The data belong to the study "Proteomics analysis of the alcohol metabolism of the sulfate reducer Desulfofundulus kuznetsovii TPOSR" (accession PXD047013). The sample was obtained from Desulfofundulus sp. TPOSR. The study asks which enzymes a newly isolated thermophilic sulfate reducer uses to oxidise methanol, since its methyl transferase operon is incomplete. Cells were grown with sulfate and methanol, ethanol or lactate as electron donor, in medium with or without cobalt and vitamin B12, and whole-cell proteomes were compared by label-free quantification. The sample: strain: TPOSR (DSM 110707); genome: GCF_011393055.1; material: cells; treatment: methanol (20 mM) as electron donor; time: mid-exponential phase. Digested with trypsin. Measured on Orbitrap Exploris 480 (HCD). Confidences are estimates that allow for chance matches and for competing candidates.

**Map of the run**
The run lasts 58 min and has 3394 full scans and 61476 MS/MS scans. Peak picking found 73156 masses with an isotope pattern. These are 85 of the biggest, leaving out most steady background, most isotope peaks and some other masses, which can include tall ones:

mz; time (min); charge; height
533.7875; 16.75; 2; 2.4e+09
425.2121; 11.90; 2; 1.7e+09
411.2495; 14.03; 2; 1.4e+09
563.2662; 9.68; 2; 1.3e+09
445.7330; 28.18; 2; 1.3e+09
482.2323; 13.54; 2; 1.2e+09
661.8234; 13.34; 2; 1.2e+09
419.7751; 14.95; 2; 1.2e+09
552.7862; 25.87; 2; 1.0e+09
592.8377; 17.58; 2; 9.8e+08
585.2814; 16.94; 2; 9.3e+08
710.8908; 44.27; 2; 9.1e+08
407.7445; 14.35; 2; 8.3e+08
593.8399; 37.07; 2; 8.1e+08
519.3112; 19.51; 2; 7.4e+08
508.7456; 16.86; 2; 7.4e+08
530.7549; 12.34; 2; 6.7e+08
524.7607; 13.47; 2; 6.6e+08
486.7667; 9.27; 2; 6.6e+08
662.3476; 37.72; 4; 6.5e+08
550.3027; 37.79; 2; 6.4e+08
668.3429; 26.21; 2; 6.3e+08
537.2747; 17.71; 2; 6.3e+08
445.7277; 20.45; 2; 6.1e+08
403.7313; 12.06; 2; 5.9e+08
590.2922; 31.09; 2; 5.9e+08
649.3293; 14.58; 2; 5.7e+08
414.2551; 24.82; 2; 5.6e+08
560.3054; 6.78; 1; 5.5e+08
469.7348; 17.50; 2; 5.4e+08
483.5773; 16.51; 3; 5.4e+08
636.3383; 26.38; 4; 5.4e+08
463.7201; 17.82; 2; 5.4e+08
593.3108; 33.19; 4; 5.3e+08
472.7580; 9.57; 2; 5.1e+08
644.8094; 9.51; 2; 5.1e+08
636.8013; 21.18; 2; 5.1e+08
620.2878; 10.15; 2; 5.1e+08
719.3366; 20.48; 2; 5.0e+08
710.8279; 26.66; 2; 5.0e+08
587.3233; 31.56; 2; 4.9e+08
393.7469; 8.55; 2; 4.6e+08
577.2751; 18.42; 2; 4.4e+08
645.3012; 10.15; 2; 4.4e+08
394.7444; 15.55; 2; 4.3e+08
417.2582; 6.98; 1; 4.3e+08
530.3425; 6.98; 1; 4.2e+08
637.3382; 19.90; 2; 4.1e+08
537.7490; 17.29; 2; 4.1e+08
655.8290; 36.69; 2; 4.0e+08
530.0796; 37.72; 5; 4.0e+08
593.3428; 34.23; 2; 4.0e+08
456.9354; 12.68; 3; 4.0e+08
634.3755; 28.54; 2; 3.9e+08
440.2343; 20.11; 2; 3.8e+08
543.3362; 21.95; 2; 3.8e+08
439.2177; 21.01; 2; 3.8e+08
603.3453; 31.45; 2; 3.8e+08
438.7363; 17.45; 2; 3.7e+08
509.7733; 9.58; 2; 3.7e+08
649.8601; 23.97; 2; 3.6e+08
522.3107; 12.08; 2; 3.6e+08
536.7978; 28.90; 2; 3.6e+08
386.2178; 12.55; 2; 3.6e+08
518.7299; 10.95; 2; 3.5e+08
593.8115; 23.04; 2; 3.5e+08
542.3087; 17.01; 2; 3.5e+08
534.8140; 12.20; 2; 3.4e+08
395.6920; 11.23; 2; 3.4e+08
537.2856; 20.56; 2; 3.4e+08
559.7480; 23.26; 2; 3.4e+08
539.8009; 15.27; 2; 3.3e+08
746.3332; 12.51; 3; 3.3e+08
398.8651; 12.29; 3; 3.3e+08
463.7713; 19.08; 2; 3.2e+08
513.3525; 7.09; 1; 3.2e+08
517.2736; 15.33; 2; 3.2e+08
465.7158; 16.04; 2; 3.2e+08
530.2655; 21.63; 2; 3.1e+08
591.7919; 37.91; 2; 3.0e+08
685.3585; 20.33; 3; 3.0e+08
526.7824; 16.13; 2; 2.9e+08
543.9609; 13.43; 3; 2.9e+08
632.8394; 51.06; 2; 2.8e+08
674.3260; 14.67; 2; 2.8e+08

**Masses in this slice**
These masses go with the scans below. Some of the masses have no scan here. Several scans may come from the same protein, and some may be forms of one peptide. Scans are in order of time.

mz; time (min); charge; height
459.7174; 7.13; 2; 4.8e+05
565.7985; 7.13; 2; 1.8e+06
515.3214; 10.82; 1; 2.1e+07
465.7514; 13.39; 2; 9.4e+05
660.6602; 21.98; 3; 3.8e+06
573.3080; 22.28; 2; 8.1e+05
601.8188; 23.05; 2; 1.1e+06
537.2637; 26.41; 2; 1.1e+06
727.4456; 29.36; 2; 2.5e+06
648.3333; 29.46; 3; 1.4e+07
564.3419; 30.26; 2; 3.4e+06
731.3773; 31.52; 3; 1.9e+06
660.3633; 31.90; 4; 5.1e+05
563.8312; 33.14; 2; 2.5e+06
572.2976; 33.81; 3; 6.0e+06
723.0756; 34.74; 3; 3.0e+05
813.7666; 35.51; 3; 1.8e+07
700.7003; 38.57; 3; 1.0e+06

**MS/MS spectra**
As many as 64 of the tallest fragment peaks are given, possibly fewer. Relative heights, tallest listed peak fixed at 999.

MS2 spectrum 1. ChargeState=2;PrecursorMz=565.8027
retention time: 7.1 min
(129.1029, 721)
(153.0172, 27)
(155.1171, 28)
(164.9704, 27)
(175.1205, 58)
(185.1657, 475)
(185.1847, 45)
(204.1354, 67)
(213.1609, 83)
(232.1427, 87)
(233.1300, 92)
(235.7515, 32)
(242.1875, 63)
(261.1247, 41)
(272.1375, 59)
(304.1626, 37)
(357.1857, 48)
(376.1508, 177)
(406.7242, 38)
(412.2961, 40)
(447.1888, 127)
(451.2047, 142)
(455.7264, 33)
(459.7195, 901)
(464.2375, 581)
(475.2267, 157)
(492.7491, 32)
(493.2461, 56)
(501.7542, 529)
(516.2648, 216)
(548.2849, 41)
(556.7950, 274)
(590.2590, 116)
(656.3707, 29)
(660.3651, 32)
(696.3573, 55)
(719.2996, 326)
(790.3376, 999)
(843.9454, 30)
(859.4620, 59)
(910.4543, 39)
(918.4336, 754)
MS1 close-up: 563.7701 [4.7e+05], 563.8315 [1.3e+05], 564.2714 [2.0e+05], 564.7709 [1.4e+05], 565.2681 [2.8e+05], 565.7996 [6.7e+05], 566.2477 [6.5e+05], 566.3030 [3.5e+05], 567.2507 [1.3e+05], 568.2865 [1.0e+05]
Hits:
- VIKAEDNEGR | 0.90
Fragment annotation: 175.1205 y1, 185.1657 a2, 213.1609 b2, 232.1427 y2, 242.1875 internal IK, 412.2961 b4, 451.2047 y8-NH3(2+), 459.7195 y8(2+), 475.2267 y4, 516.2648 y9(2+), 556.7950 parent-H2O(2+), 590.2590 y5, 656.3707 b6, 719.2996 y6, 790.3376 y7, 918.4336 y8

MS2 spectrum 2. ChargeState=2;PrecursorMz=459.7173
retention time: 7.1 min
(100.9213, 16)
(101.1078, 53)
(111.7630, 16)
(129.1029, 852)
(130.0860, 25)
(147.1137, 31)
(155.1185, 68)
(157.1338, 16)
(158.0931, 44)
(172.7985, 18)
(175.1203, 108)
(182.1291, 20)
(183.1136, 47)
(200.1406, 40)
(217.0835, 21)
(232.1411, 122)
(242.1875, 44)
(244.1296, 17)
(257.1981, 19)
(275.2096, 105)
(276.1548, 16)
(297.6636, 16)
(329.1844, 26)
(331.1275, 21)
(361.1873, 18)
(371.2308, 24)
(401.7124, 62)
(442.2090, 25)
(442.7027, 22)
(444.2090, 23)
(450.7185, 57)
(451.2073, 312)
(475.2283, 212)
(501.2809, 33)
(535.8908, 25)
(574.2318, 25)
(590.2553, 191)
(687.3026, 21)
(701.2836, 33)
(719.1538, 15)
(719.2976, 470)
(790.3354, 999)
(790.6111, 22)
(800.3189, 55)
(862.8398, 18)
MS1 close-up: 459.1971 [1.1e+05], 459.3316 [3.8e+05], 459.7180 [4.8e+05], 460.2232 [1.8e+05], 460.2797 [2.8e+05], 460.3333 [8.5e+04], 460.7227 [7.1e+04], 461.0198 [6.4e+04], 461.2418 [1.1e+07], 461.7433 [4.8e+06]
Compared with scan 1, this peptide measures about 212.17 Da lighter. The two peak together, so the shorter may have broken off the longer in the ion source. Shared peaks include scan 1's y1, y2, y4, y5, y6 and y7. Shifted by that mass: that scan's b6 to 444.2090 (b4 here).
Hits:
- KAEDNEGR | 0.90
Fragment annotation: 101.1078 a1, 158.0931 y1-NH3, 175.1203 y1, 182.1291 b2-H2O, 183.1136 b2-NH3, 200.1406 b2, 232.1411 y2, 329.1844 b3, 361.1873 y3, 444.2090 b4, 450.7185 parent-H2O(2+), 451.2073 parent-NH3(2+), 475.2283 y4, 590.2553 y5, 687.3026 b6, 701.2836 y6-H2O, 719.2976 y6, 790.3354 y7

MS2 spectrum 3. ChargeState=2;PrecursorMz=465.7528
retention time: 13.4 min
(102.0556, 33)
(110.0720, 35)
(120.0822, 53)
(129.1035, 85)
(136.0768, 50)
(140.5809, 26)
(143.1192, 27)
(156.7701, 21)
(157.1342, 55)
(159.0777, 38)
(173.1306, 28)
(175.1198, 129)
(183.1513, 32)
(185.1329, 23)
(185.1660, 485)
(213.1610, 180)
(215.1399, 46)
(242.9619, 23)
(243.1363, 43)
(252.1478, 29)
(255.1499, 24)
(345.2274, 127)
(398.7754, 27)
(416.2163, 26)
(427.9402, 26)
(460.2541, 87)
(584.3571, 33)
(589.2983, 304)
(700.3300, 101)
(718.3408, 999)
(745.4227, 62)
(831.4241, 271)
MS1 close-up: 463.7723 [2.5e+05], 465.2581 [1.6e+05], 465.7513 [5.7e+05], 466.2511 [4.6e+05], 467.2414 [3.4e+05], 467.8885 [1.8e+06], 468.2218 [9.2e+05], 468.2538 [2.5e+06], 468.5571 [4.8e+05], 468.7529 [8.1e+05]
Hits:
- VLEEDAVR | 0.99
Fragment annotation: 102.0556 imm(E), 175.1198 y1, 185.1660 a2, 213.1610 b2, 215.1399 internal LE-CO, 243.1363 internal LE, 345.2274 y3, 416.2163 y7(2+), 460.2541 y4, 589.2983 y5, 700.3300 y6-H2O, 718.3408 y6, 831.4241 y7

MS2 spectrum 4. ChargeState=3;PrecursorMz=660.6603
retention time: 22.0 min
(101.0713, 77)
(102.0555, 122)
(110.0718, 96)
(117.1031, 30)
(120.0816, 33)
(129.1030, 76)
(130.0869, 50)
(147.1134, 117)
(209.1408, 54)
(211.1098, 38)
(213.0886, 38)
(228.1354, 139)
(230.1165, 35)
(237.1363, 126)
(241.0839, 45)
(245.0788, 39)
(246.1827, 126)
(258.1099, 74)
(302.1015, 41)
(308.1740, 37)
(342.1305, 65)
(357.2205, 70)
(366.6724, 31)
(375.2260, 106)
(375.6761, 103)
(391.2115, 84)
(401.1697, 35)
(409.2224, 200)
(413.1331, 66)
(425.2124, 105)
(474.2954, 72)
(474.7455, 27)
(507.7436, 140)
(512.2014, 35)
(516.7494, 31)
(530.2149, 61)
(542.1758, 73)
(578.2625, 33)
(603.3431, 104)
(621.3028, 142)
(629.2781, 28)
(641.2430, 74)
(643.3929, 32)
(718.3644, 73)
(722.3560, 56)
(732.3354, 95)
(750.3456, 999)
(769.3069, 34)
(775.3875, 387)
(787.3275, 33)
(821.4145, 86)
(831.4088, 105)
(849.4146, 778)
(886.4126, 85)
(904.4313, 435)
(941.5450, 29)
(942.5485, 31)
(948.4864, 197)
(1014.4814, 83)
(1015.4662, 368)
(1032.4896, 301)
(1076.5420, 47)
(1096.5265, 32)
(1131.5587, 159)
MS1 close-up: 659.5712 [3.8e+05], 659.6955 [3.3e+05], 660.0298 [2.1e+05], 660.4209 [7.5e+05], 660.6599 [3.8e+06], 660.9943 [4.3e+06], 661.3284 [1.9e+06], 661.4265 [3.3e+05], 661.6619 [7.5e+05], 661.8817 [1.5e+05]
Hits:
- HVATPDEVVQEGDEVEVK | 0.99
Fragment annotation: 101.0713 imm(Q), 102.0555 imm(E), 110.0718 imm(H), 129.1030 y1-H2O, 130.0869 y1-NH3, 147.1134 y1, 209.1408 a2, 213.0886 internal PD, 228.1354 internal VQ, 230.1165 internal QE-CO, 237.1363 b2, 245.0788 internal DE, 246.1827 y2, 258.1099 internal QE, 302.1015 internal EGD, 308.1740 b3, 342.1305 internal PDE, 366.6724 b7-H2O(2+), 375.2260 y3, 375.6761 b7(2+), 391.2115 b4-H2O, 401.1697 internal GDEV, 409.2224 b4, 425.2124 b8(2+), 474.2954 y4, 474.7455 b9(2+), 507.7436 y9-H2O(2+), 516.7494 y9(2+), 603.3431 y5, 621.3028 b6, 718.3644 y6, 722.3560 a7, 732.3354 b7-H2O, 750.3456 b7, 775.3875 y7, 821.4145 a8, 831.4088 b8-H2O, 849.4146 b8, 886.4126 y8-H2O, 904.4313 y8, 948.4864 b9, 1014.4814 y9-H2O, 1015.4662 y9-NH3, 1032.4896 y9, 1076.5420 b10, 1131.5587 y10

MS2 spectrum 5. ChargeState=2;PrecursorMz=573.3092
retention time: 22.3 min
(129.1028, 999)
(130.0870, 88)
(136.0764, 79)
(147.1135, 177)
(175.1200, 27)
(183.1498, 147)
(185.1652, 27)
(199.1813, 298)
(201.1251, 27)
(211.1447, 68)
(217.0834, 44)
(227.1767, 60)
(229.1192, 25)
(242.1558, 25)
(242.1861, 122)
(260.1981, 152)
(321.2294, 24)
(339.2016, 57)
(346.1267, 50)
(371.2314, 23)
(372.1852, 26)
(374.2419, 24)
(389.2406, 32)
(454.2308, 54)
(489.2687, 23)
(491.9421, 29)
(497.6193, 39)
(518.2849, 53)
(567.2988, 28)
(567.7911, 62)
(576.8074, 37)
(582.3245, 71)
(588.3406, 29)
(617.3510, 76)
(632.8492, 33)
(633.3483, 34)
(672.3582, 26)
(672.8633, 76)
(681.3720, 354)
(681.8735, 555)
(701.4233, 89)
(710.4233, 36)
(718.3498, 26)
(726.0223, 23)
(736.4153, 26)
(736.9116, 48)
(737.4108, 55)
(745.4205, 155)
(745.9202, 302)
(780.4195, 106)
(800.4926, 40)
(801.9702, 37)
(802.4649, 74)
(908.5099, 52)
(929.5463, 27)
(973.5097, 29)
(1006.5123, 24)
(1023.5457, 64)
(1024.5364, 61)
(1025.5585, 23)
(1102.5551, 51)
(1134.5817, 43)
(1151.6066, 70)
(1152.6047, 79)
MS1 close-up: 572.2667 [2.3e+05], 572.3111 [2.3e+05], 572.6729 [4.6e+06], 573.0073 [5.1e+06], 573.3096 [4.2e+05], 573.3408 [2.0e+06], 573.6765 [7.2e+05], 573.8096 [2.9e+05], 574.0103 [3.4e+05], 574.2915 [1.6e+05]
Hits:
- TDEVLVDVGAK | 0.90
Fragment annotation: 129.1028 y1-H2O, 130.0870 y1-NH3, 147.1135 y1, 201.1251 y2-NH3, 217.0834 b2, 346.1267 b3, 374.2419 y4, 489.2687 y5, 588.3406 y6, 701.4233 y7, 800.4926 y8

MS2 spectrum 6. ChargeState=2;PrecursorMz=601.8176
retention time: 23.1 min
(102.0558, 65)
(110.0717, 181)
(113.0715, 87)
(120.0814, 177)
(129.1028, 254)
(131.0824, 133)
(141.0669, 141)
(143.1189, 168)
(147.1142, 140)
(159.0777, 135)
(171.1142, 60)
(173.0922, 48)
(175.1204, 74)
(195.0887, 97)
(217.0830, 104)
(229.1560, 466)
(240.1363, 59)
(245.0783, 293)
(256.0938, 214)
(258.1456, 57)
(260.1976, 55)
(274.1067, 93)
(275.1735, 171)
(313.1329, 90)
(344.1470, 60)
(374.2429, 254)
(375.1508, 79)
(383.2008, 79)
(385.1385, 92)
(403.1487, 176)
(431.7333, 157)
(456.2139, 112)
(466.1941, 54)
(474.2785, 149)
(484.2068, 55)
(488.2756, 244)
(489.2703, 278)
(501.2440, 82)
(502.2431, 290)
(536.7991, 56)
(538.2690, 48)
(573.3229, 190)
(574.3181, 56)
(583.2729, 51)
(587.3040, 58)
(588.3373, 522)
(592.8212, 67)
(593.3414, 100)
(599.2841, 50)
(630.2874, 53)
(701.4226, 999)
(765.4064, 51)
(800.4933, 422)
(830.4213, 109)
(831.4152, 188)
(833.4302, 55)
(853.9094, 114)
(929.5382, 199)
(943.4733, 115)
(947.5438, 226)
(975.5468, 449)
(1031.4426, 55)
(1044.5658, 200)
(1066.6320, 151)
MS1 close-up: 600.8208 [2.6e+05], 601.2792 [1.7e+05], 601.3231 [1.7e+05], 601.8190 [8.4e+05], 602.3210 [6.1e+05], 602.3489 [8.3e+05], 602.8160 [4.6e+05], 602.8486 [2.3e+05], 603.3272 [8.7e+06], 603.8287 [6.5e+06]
Against scan 5, the neutral mass is about 57.02 Da heavier. Shared peaks include scan 5's y1, y4, y5, y6, y7 and y8. Shifted by that mass: that scan's b2 to 274.1067 (b3 here), b3 to 403.1487 (b4 here).
Hits:
- GTDEVLVDVGAK | 0.90
Fragment annotation: 102.0558 imm(E), 129.1028 y1-H2O, 131.0824 a2, 141.0669 b2-H2O, 147.1142 y1, 159.0777 b2, 217.0830 internal TD, 245.0783 internal DE, 256.0938 b3-H2O, 258.1456 y3-NH3, 274.1067 b3, 275.1735 y3, 344.1470 internal DEV, 374.2429 y4, 375.1508 a4, 385.1385 b4-H2O, 403.1487 b4, 484.2068 b5-H2O, 489.2703 y5, 588.3373 y6, 592.8212 parent-H2O(2+), 701.4226 y7, 800.4933 y8, 929.5382 y9, 1044.5658 y10

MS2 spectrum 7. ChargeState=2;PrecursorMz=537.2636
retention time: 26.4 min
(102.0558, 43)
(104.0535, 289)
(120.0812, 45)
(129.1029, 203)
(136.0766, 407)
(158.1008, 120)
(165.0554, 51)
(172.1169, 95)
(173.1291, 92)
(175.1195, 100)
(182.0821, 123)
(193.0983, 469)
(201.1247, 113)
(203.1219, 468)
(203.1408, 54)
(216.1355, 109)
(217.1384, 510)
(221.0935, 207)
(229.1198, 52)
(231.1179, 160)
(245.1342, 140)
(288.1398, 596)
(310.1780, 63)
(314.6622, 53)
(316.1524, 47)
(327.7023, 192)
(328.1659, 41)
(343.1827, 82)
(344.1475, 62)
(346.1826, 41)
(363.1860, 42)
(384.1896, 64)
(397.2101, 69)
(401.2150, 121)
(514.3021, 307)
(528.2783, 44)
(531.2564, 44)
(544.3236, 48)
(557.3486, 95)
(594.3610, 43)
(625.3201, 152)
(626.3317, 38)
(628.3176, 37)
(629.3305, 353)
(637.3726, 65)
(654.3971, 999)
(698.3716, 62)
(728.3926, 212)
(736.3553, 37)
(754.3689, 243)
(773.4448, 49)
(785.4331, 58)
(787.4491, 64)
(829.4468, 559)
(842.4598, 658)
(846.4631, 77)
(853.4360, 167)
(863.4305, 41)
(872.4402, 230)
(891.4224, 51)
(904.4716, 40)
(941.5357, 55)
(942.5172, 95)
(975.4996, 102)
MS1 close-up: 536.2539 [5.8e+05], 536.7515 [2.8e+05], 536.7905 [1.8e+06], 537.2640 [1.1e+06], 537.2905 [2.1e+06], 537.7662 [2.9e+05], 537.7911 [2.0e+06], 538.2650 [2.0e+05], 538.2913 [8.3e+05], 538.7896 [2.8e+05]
Hits:
- GYVEDLSKY | 0.90
Fragment annotation: 102.0558 imm(E), 136.0766 imm(Y), 182.0821 y1, 193.0983 a2, 221.0935 b2, 310.1780 y2, 397.2101 y3, 625.3201 y5, 736.3553 y6-H2O, 754.3689 y6, 853.4360 y7

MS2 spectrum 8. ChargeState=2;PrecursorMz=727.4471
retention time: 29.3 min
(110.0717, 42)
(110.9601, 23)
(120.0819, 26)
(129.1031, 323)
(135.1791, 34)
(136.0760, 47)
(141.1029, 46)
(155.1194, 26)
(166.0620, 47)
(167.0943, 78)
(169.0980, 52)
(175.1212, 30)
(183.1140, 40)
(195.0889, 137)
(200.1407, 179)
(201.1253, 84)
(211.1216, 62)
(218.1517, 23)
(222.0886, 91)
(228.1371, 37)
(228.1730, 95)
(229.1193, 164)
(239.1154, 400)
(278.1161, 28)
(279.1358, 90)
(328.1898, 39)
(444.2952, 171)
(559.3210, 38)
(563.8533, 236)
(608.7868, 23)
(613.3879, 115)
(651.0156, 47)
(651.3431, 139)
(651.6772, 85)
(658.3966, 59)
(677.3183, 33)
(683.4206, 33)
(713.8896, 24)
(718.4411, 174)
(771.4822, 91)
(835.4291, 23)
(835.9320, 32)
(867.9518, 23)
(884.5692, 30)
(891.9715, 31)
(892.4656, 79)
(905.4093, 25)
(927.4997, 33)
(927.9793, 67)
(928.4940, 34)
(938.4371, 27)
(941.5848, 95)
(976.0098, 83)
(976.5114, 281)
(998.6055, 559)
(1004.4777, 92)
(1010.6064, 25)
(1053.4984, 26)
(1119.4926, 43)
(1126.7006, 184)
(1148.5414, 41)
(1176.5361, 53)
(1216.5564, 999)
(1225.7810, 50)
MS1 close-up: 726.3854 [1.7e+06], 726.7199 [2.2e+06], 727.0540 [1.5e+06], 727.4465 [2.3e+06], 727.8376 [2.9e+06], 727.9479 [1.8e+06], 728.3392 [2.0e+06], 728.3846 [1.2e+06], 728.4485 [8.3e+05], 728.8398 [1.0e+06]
Hits:
- EVVKGGLLVDVGLR | 0.99
Fragment annotation: 175.1212 y1, 201.1253 a2, 228.1371 internal GGL, 229.1193 b2, 328.1898 b3, 444.2952 y4, 559.3210 y5, 563.8533 y11(2+), 613.3879 y12(2+), 658.3966 y6, 683.4206 b7, 718.4411 parent-H2O(2+), 771.4822 y7, 884.5692 y8, 941.5848 y9, 998.6055 y10, 1010.6064 b10, 1126.7006 y11, 1225.7810 y12

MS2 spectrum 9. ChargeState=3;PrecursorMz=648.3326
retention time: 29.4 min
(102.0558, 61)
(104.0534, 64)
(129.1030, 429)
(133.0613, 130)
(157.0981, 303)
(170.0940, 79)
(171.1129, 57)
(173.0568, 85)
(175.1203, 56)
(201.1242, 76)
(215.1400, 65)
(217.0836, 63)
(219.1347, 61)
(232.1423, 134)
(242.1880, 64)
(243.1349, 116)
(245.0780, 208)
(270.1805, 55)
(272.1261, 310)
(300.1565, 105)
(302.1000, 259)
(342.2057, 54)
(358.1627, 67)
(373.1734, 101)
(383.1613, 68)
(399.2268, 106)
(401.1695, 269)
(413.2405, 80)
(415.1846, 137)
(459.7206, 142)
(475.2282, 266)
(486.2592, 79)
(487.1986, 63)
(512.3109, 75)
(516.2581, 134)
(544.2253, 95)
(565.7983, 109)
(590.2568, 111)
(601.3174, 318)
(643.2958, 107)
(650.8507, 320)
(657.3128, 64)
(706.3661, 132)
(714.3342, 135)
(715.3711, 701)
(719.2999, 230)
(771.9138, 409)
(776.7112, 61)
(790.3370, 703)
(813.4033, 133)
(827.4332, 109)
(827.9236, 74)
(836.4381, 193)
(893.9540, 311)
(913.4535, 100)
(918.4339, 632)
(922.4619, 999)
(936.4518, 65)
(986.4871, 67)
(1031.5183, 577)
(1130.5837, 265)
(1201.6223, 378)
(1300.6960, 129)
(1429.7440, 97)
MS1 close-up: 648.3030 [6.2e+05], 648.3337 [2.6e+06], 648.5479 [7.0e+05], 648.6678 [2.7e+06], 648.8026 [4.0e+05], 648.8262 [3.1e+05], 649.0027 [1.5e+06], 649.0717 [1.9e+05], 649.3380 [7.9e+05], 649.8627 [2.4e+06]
Relative to scan 1, this peptide measures about 812.39 Da heavier. The peaks in common include scan 1's y2, y4, y5, y6, y7, y8, y8(2+) and y9(2+).
Hits:
- VGDEIEVAVIKAEDNEGR | 0.99
Fragment annotation: 102.0558 imm(E), 129.1030 a2, 157.0981 b2, 171.1129 internal VA, 173.0568 internal GD, 175.1203 y1, 215.1400 internal EI-CO, 217.0836 internal DE-CO, 232.1423 y2, 242.1880 internal IK, 243.1349 internal EI, 245.0780 internal DE, 270.1805 internal VAV, 272.1261 b3, 300.1565 internal EVA, 302.1000 internal GDE, 342.2057 internal IEV, 358.1627 internal DEI, 373.1734 a4, 383.1613 b4-H2O, 399.2268 internal EVAV, 401.1695 b4, 413.2405 internal IEVA, 415.1846 internal GDEI, 459.7206 y8(2+), 475.2282 y4, 516.2581 y9(2+), 565.7983 y10(2+), 590.2568 y5, 601.3174 y11(2+), 643.2958 b6, 650.8507 y12(2+), 706.3661 y13-H2O(2+), 715.3711 y13(2+), 719.2999 y6, 771.9138 y14(2+), 790.3370 y7, 813.4033 b8, 827.4332 y15-H2O(2+), 827.9236 y15-NH3(2+), 836.4381 y15(2+), 893.9540 y16(2+), 913.4535 y17-H2O(2+), 918.4339 y8, 922.4619 y17(2+), 1031.5183 y9, 1130.5837 y10, 1201.6223 y11, 1300.6960 y12, 1429.7440 y13

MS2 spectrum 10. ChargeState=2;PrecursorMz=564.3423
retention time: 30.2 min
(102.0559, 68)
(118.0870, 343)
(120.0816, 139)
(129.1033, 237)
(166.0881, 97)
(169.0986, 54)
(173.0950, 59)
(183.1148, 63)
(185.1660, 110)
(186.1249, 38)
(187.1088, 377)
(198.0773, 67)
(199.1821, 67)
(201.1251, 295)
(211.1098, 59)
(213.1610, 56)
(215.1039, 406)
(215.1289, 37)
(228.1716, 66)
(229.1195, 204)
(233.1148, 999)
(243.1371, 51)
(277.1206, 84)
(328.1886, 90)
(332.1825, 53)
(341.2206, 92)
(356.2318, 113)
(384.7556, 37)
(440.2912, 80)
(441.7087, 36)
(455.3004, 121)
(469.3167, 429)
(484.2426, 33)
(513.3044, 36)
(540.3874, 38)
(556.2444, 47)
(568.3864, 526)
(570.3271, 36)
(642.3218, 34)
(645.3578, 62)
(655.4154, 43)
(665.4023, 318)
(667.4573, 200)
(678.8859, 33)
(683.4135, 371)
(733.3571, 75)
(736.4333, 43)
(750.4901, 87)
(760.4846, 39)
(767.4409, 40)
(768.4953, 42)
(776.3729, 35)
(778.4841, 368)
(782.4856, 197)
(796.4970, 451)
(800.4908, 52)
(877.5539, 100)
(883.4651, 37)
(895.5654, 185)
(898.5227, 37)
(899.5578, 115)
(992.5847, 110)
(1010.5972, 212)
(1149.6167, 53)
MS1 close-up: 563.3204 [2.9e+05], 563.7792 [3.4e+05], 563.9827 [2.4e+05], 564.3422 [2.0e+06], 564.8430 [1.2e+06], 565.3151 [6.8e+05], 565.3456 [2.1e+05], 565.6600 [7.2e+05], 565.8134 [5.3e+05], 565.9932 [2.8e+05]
Against scan 8, this peptide measures about 326.21 Da lighter. Shared peaks include scan 8's b2, b3, b7 and b10. Moved by the same mass: that scan's y4 to 118.0870 (y1 here), y5 to 233.1148 (y2 here), y6 to 332.1825 (y3 here), y11 to 800.4908 (y8 here), y12 to 899.5578 (y9 here).
Hits:
- EVVKGGLLVDV | 0.99
Fragment annotation: 102.0559 a1, 118.0870 y1, 185.1660 internal LV-CO, 186.1249 internal KG, 201.1251 a2, 211.1098 b2-H2O, 213.1610 internal LV, 215.1039 y2-H2O, 228.1716 internal VK, 229.1195 b2, 233.1148 y2, 328.1886 b3, 332.1825 y3, 341.2206 internal GGLL, 356.2318 internal KGGL, 513.3044 b5, 570.3271 b6, 655.4154 a7, 665.4023 b7-H2O, 683.4135 b7, 778.4841 b8-H2O, 782.4856 y8-H2O, 796.4970 b8, 800.4908 y8, 877.5539 b9-H2O, 895.5654 b9, 899.5578 y9, 992.5847 b10-H2O, 1010.5972 b10

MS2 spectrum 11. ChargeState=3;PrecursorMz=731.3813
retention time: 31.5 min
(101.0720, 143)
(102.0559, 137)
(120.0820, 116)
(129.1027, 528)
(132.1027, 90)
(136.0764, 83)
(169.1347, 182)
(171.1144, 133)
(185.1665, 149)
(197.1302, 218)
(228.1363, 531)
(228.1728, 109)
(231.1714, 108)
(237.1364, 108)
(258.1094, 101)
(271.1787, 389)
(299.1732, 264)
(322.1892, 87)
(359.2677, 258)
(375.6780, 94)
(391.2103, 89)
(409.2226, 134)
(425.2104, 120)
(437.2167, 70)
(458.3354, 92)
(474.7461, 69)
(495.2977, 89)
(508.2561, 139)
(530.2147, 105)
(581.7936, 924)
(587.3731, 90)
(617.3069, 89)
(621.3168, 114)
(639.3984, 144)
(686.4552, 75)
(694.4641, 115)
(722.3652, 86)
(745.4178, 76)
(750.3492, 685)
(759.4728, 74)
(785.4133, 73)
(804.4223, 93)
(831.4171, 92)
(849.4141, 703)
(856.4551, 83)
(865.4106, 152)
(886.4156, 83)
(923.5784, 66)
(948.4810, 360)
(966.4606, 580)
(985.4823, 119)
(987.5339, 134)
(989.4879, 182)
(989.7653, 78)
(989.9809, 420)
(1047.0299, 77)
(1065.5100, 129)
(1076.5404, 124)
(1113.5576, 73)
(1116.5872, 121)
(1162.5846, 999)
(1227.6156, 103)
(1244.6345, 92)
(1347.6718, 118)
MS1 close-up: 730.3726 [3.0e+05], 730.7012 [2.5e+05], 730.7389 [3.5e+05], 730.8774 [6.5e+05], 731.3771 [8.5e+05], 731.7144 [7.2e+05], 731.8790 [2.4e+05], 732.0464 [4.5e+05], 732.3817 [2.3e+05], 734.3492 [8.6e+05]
Compared with scan 4, this peptide measures about 212.16 Da heavier. Recurring here: that scan's b4, b7, b7(2+), b8, b8(2+), b9, b9(2+) and b10. Moved by the same mass: that scan's y1 to 359.2677 (y3 here), y2 to 458.3354 (y4 here), y4 to 686.4552 (y6 here), y7 to 987.5339 (y9 here), y8 to 1116.5872 (y10 here).
Hits:
- HVATPDEVVQEGDEVEVKVL | 0.99
Fragment annotation: 101.0720 imm(Q), 102.0559 imm(E), 132.1027 y1, 231.1714 y2, 237.1364 b2, 359.2677 y3, 375.6780 b7(2+), 391.2103 b4-H2O, 409.2226 b4, 425.2104 b8(2+), 458.3354 y4, 474.7461 b9(2+), 587.3731 y5, 686.4552 y6, 750.3492 b7, 831.4171 b8-H2O, 849.4141 b8, 948.4810 b9, 987.5339 y9, 1076.5404 b10, 1116.5872 y10, 1227.6156 y11-NH3, 1244.6345 y11

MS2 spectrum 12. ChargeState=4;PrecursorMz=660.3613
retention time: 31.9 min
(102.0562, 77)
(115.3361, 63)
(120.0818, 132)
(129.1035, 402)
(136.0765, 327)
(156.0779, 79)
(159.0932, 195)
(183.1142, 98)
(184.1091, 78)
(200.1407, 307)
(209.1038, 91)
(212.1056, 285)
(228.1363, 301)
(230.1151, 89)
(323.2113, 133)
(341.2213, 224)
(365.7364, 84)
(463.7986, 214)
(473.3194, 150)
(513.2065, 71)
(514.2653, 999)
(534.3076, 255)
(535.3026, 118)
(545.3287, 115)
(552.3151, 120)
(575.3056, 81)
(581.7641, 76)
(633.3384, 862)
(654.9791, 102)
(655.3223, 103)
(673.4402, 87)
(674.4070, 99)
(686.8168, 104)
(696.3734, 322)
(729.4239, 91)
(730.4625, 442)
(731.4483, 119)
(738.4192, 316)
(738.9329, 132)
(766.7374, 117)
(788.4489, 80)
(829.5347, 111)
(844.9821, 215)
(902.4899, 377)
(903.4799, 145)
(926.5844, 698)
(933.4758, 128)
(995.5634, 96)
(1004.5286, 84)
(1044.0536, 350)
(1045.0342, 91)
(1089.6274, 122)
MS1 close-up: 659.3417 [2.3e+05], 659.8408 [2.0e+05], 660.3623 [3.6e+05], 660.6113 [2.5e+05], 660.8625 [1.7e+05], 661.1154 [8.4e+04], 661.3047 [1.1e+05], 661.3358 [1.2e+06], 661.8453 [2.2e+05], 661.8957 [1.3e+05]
Hits:
- QVLPNPWDNVEEKYPVGSIVRAK | 0.99
Fragment annotation: 102.0562 imm(E), 129.1035 y1-H2O, 136.0765 imm(Y), 159.0932 imm(W), 184.1091 internal PN-CO, 200.1407 a2, 212.1056 internal PN, 228.1363 b2, 323.2113 b3-H2O, 341.2213 b3, 365.7364 y7(2+), 463.7986 y9(2+), 473.3194 y4, 534.3076 b5-H2O, 545.3287 y10(2+), 552.3151 b5, 575.3056 y20(4+), 673.4402 y6, 696.3734 y18(3+), 729.4239 y13-H2O(2+), 730.4625 y7, 738.4192 y13(2+), 766.7374 y20(3+), 829.5347 y8, 844.9821 y15(2+), 902.4899 y16(2+), 926.5844 y9, 1044.0536 y18(2+)

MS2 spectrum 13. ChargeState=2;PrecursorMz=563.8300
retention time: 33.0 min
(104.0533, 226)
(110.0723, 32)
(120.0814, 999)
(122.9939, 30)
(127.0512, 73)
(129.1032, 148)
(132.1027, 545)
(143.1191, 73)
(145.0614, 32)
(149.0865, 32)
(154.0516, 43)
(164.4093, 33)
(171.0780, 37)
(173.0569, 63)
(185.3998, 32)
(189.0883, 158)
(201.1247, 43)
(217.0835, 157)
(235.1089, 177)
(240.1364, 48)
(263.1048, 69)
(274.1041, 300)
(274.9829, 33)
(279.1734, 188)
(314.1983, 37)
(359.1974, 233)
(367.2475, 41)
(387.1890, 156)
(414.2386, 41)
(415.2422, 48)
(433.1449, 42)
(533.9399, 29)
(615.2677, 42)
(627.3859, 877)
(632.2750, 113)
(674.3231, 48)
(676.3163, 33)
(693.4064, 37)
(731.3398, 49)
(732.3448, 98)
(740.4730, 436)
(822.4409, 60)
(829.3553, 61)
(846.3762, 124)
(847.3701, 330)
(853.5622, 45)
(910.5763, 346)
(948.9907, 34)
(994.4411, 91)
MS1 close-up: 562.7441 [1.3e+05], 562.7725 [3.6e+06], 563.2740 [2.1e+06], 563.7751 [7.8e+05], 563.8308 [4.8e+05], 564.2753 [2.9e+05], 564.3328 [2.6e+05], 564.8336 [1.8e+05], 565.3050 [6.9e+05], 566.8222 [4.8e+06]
Hits:
- SEGIIPLREL | 0.99
Fragment annotation: 132.1027 y1, 189.0883 a2, 217.0835 b2, 274.1041 b3, 314.1983 y5(2+), 359.1974 a4, 367.2475 internal PLR, 387.1890 b4, 627.3859 y5, 740.4730 y6, 853.5622 y7, 910.5763 y8

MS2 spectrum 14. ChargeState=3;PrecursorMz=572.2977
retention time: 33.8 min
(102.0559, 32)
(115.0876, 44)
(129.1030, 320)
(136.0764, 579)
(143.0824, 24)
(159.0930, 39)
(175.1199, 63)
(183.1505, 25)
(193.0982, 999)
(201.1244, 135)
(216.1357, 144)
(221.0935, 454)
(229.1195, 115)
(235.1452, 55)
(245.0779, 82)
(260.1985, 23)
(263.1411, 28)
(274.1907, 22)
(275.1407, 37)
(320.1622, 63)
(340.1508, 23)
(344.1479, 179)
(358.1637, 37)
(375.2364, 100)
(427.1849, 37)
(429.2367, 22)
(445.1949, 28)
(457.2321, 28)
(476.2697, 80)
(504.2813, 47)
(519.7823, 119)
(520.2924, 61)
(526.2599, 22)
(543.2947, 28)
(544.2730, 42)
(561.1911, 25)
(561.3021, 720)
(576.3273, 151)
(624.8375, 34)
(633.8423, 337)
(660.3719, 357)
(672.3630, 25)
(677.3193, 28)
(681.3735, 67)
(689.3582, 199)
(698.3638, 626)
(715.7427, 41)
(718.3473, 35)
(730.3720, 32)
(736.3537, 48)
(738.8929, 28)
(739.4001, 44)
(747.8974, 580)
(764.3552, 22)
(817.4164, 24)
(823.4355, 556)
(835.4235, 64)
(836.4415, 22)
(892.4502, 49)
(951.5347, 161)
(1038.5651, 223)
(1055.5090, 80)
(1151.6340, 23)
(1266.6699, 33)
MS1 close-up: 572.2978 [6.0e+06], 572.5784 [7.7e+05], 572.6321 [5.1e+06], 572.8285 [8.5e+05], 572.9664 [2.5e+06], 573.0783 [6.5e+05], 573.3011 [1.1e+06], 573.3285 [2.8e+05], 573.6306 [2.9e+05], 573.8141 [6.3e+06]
Compared with scan 7, the neutral mass is about 641.36 Da heavier. Recurring here: scan 7's b2. Moved by the same mass: scan 7's y1 to 823.4355 (y7 here), y2 to 951.5347 (y8 here), y3 to 1038.5651 (y9 here), y5 to 1266.6699 (y11 here).
Hits:
- GYVEDLSKYVGETVR | 0.99
Fragment annotation: 102.0559 imm(E), 136.0764 imm(Y), 175.1199 y1, 193.0982 a2, 201.1244 internal LS, 216.1357 internal SK, 221.0935 b2, 229.1195 internal VE, 235.1452 internal YV-CO, 245.0779 internal ED, 263.1411 internal YV, 274.1907 y2, 320.1622 b3, 340.1508 internal EDL-H2O, 344.1479 internal VED, 358.1637 internal EDL, 375.2364 y3, 445.1949 internal EDLS, 457.2321 internal VEDL, 476.2697 y8(2+), 504.2813 y4, 519.7823 y9(2+), 543.2947 y5-H2O, 544.2730 y5-NH3, 561.3021 y5, 576.3273 y10(2+), 624.8375 y11-H2O(2+), 633.8423 y11(2+), 660.3719 y6, 677.3193 b6, 689.3582 y12-H2O(2+), 698.3638 y12(2+), 736.3537 a7, 738.8929 y13-H2O(2+), 739.4001 y13-H2O(2+) M+1, 747.8974 y13(2+), 764.3552 b7, 823.4355 y7, 892.4502 b8, 951.5347 y8, 1038.5651 y9, 1055.5090 b9, 1266.6699 y11

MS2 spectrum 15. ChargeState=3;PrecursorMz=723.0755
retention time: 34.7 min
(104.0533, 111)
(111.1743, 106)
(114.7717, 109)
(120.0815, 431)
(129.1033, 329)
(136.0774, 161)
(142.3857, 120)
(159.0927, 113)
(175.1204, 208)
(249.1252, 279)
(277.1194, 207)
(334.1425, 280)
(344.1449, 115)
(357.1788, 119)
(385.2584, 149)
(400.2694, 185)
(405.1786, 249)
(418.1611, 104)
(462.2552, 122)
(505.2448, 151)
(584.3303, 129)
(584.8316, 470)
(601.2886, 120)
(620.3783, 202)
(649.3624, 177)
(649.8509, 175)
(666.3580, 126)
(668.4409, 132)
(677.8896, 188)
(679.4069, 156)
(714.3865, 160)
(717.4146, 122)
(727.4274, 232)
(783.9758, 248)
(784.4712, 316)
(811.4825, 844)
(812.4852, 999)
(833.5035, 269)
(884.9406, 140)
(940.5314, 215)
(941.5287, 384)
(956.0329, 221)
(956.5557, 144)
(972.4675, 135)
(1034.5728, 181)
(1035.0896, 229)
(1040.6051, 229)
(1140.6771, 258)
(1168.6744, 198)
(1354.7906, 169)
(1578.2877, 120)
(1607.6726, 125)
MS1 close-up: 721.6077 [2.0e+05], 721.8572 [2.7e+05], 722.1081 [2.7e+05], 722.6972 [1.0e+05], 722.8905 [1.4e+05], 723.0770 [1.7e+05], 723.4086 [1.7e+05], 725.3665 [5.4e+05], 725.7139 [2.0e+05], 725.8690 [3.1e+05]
Hits:
- VGTDEVLVDVGAKSEGIIPLR | 0.99
Fragment annotation: 129.1033 a2, 175.1204 y1, 344.1449 internal DEV, 385.2584 y3, 601.2886 b6, 620.3783 y12(2+), 668.4409 y6, 677.8896 y13(2+), 727.4274 y14(2+), 783.9758 y15(2+), 784.4712 y15(2+) M+1, 833.5035 y16(2+), 1034.5728 y20(2+), 1140.6771 y11, 1354.7906 y13

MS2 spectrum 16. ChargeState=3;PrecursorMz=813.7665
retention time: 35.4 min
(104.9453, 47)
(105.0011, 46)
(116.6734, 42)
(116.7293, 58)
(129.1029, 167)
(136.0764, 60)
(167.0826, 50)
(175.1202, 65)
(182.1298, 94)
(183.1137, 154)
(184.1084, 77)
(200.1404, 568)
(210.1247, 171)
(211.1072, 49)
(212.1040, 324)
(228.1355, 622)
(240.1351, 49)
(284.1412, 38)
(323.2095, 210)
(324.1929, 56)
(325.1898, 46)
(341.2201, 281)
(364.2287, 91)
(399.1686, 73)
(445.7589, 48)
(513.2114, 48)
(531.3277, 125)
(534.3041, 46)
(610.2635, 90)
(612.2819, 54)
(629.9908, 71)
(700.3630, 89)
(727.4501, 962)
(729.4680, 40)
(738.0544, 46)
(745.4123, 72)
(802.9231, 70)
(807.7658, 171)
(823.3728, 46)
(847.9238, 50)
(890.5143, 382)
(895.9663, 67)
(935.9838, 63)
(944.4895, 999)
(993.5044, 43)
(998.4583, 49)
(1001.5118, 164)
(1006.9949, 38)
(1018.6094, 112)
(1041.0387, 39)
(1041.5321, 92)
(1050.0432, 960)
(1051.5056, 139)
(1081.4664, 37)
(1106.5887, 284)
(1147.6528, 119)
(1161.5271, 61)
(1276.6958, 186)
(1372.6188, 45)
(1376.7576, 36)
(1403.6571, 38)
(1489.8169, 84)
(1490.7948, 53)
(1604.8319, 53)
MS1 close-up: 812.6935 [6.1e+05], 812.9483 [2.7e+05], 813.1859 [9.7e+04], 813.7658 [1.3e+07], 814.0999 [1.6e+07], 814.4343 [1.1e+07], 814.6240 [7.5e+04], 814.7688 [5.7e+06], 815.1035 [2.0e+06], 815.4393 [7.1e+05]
Compared with scan 12, this peptide measures about 199.14 Da lighter. Recurring here: that scan's b2 and b3. Shifted by that mass, divided by the ion's charge: scan 12's y7 to 531.3277 (y5 here), y9 to 727.4501 (y7 here), y9(2+) to 364.2287 (y7(2+) here), y10(2+) to 445.7589 (y8(2+) here), y15(2+) to 745.4123 (y13(2+) here).
Hits:
- QVLPNPWDNVEEKYPVGSIVR | 0.99
Fragment annotation: 136.0764 imm(Y), 175.1202 y1, 184.1084 internal PN-CO, 200.1404 a2, 210.1247 b2-H2O, 211.1072 b2-NH3, 212.1040 internal PN, 228.1355 b2, 284.1412 internal PW, 323.2095 b3-H2O, 324.1929 b3-NH3, 325.1898 internal LPN, 341.2201 b3, 364.2287 y7(2+), 399.1686 internal PWD, 445.7589 y8(2+), 513.2114 internal NPWD, 531.3277 y5, 534.3041 b5-H2O, 610.2635 internal PNPWD, 612.2819 internal PWDNV, 700.3630 y18(3+), 727.4501 y7, 738.0544 y19(3+), 745.4123 y13(2+), 802.9231 y14(2+), 807.7658 parent-H2O(3+), 847.9238 b14-H2O(2+), 890.5143 y8, 895.9663 y15(2+), 935.9838 y16-NH3(2+), 944.4895 y16(2+), 1001.5118 y17(2+), 1018.6094 y9, 1041.0387 y18-H2O(2+), 1041.5321 y18-NH3(2+), 1050.0432 y18(2+), 1106.5887 y19(2+), 1147.6528 y10, 1276.6958 y11, 1403.6571 b12-H2O, 1489.8169 y13, 1604.8319 y14

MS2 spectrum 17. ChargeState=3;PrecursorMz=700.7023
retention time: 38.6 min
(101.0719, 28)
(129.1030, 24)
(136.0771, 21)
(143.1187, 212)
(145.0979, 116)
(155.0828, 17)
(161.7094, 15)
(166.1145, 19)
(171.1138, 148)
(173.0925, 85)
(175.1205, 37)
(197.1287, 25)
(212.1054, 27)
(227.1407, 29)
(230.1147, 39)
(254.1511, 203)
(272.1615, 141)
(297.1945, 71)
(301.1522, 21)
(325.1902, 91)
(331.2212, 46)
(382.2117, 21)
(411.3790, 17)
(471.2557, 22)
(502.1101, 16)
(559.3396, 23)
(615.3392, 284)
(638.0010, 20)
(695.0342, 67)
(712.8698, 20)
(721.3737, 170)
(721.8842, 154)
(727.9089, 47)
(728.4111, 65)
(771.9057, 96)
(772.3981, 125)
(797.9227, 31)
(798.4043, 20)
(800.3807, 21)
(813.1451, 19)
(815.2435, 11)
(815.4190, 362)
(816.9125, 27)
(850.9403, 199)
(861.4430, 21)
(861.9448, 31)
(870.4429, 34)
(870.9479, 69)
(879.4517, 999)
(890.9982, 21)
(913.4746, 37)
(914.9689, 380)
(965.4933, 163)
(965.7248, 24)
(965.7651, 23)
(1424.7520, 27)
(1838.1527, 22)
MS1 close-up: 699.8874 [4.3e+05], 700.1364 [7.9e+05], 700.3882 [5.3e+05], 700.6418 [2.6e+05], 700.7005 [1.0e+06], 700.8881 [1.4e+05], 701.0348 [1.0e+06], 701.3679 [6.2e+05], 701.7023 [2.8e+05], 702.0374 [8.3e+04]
Hits:
- GLTAGASTPDWIIEEVERR | 0.99
Fragment annotation: 143.1187 a2, 145.0979 internal TA-CO, 155.0828 internal TA-H2O, 166.1145 y2(2+), 171.1138 b2, 173.0925 internal TA, 175.1205 y1, 212.1054 internal TAG-H2O, 230.1147 internal TAG, 254.1511 b3-H2O, 272.1615 b3, 301.1522 internal TAGA, 325.1902 b4-H2O, 331.2212 y2, 382.2117 b5-H2O, 471.2557 b6, 559.3396 y4, 615.3392 y9(2+), 695.0342 parent-NH3(3+), 712.8698 y11-NH3(2+), 721.3737 y11(2+), 771.9057 y12(2+), 815.4190 y13(2+), 850.9403 y14(2+), 870.4429 y15-H2O(2+), 870.9479 y15-NH3(2+), 879.4517 y15(2+), 913.4746 y7-NH3, 914.9689 y16(2+), 965.4933 y17(2+)

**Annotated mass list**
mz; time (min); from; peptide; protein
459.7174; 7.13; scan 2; KAEDNEGR; ispH
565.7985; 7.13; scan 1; VIKAEDNEGR; ispH
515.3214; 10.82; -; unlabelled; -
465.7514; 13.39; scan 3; VLEEDAVR; ispH
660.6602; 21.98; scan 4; HVATPDEVVQEGDEVEVK; ispH
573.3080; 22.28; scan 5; TDEVLVDVGAK; ispH
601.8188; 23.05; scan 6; GTDEVLVDVGAK; ispH
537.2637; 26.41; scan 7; GYVEDLSKY; ispH
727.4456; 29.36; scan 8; EVVKGGLLVDVGLR; ispH
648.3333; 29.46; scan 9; VGDEIEVAVIKAEDNEGR; ispH
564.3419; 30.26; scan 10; EVVKGGLLVDV; ispH
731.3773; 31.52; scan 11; HVATPDEVVQEGDEVEVKVL; ispH
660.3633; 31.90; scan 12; QVLPNPWDNVEEKYPVGSIVRAK; ispH
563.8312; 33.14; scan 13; SEGIIPLREL; ispH
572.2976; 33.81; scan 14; GYVEDLSKYVGETVR; ispH
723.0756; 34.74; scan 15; VGTDEVLVDVGAKSEGIIPLR; ispH
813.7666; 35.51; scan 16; QVLPNPWDNVEEKYPVGSIVR; ispH
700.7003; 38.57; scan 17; GLTAGASTPDWIIEEVERR; ispH

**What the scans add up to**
- Scans 1, 2, 3, 4, 5, 6, 7, 8, 9, 10, 11, 12, 13, 14, 15, 16 and 17: 17 peptides of 4-hydroxy-3-methylbut-2-enyl diphosphate reductase (ispH, A0A1M6HHQ0, Desulfofundulus thermosubterraneus). These scans cover residues 234-252, 355-377, 391-408, 441-454, 465-479, 499-506, 587-609 and 639-658 of its 709 residues.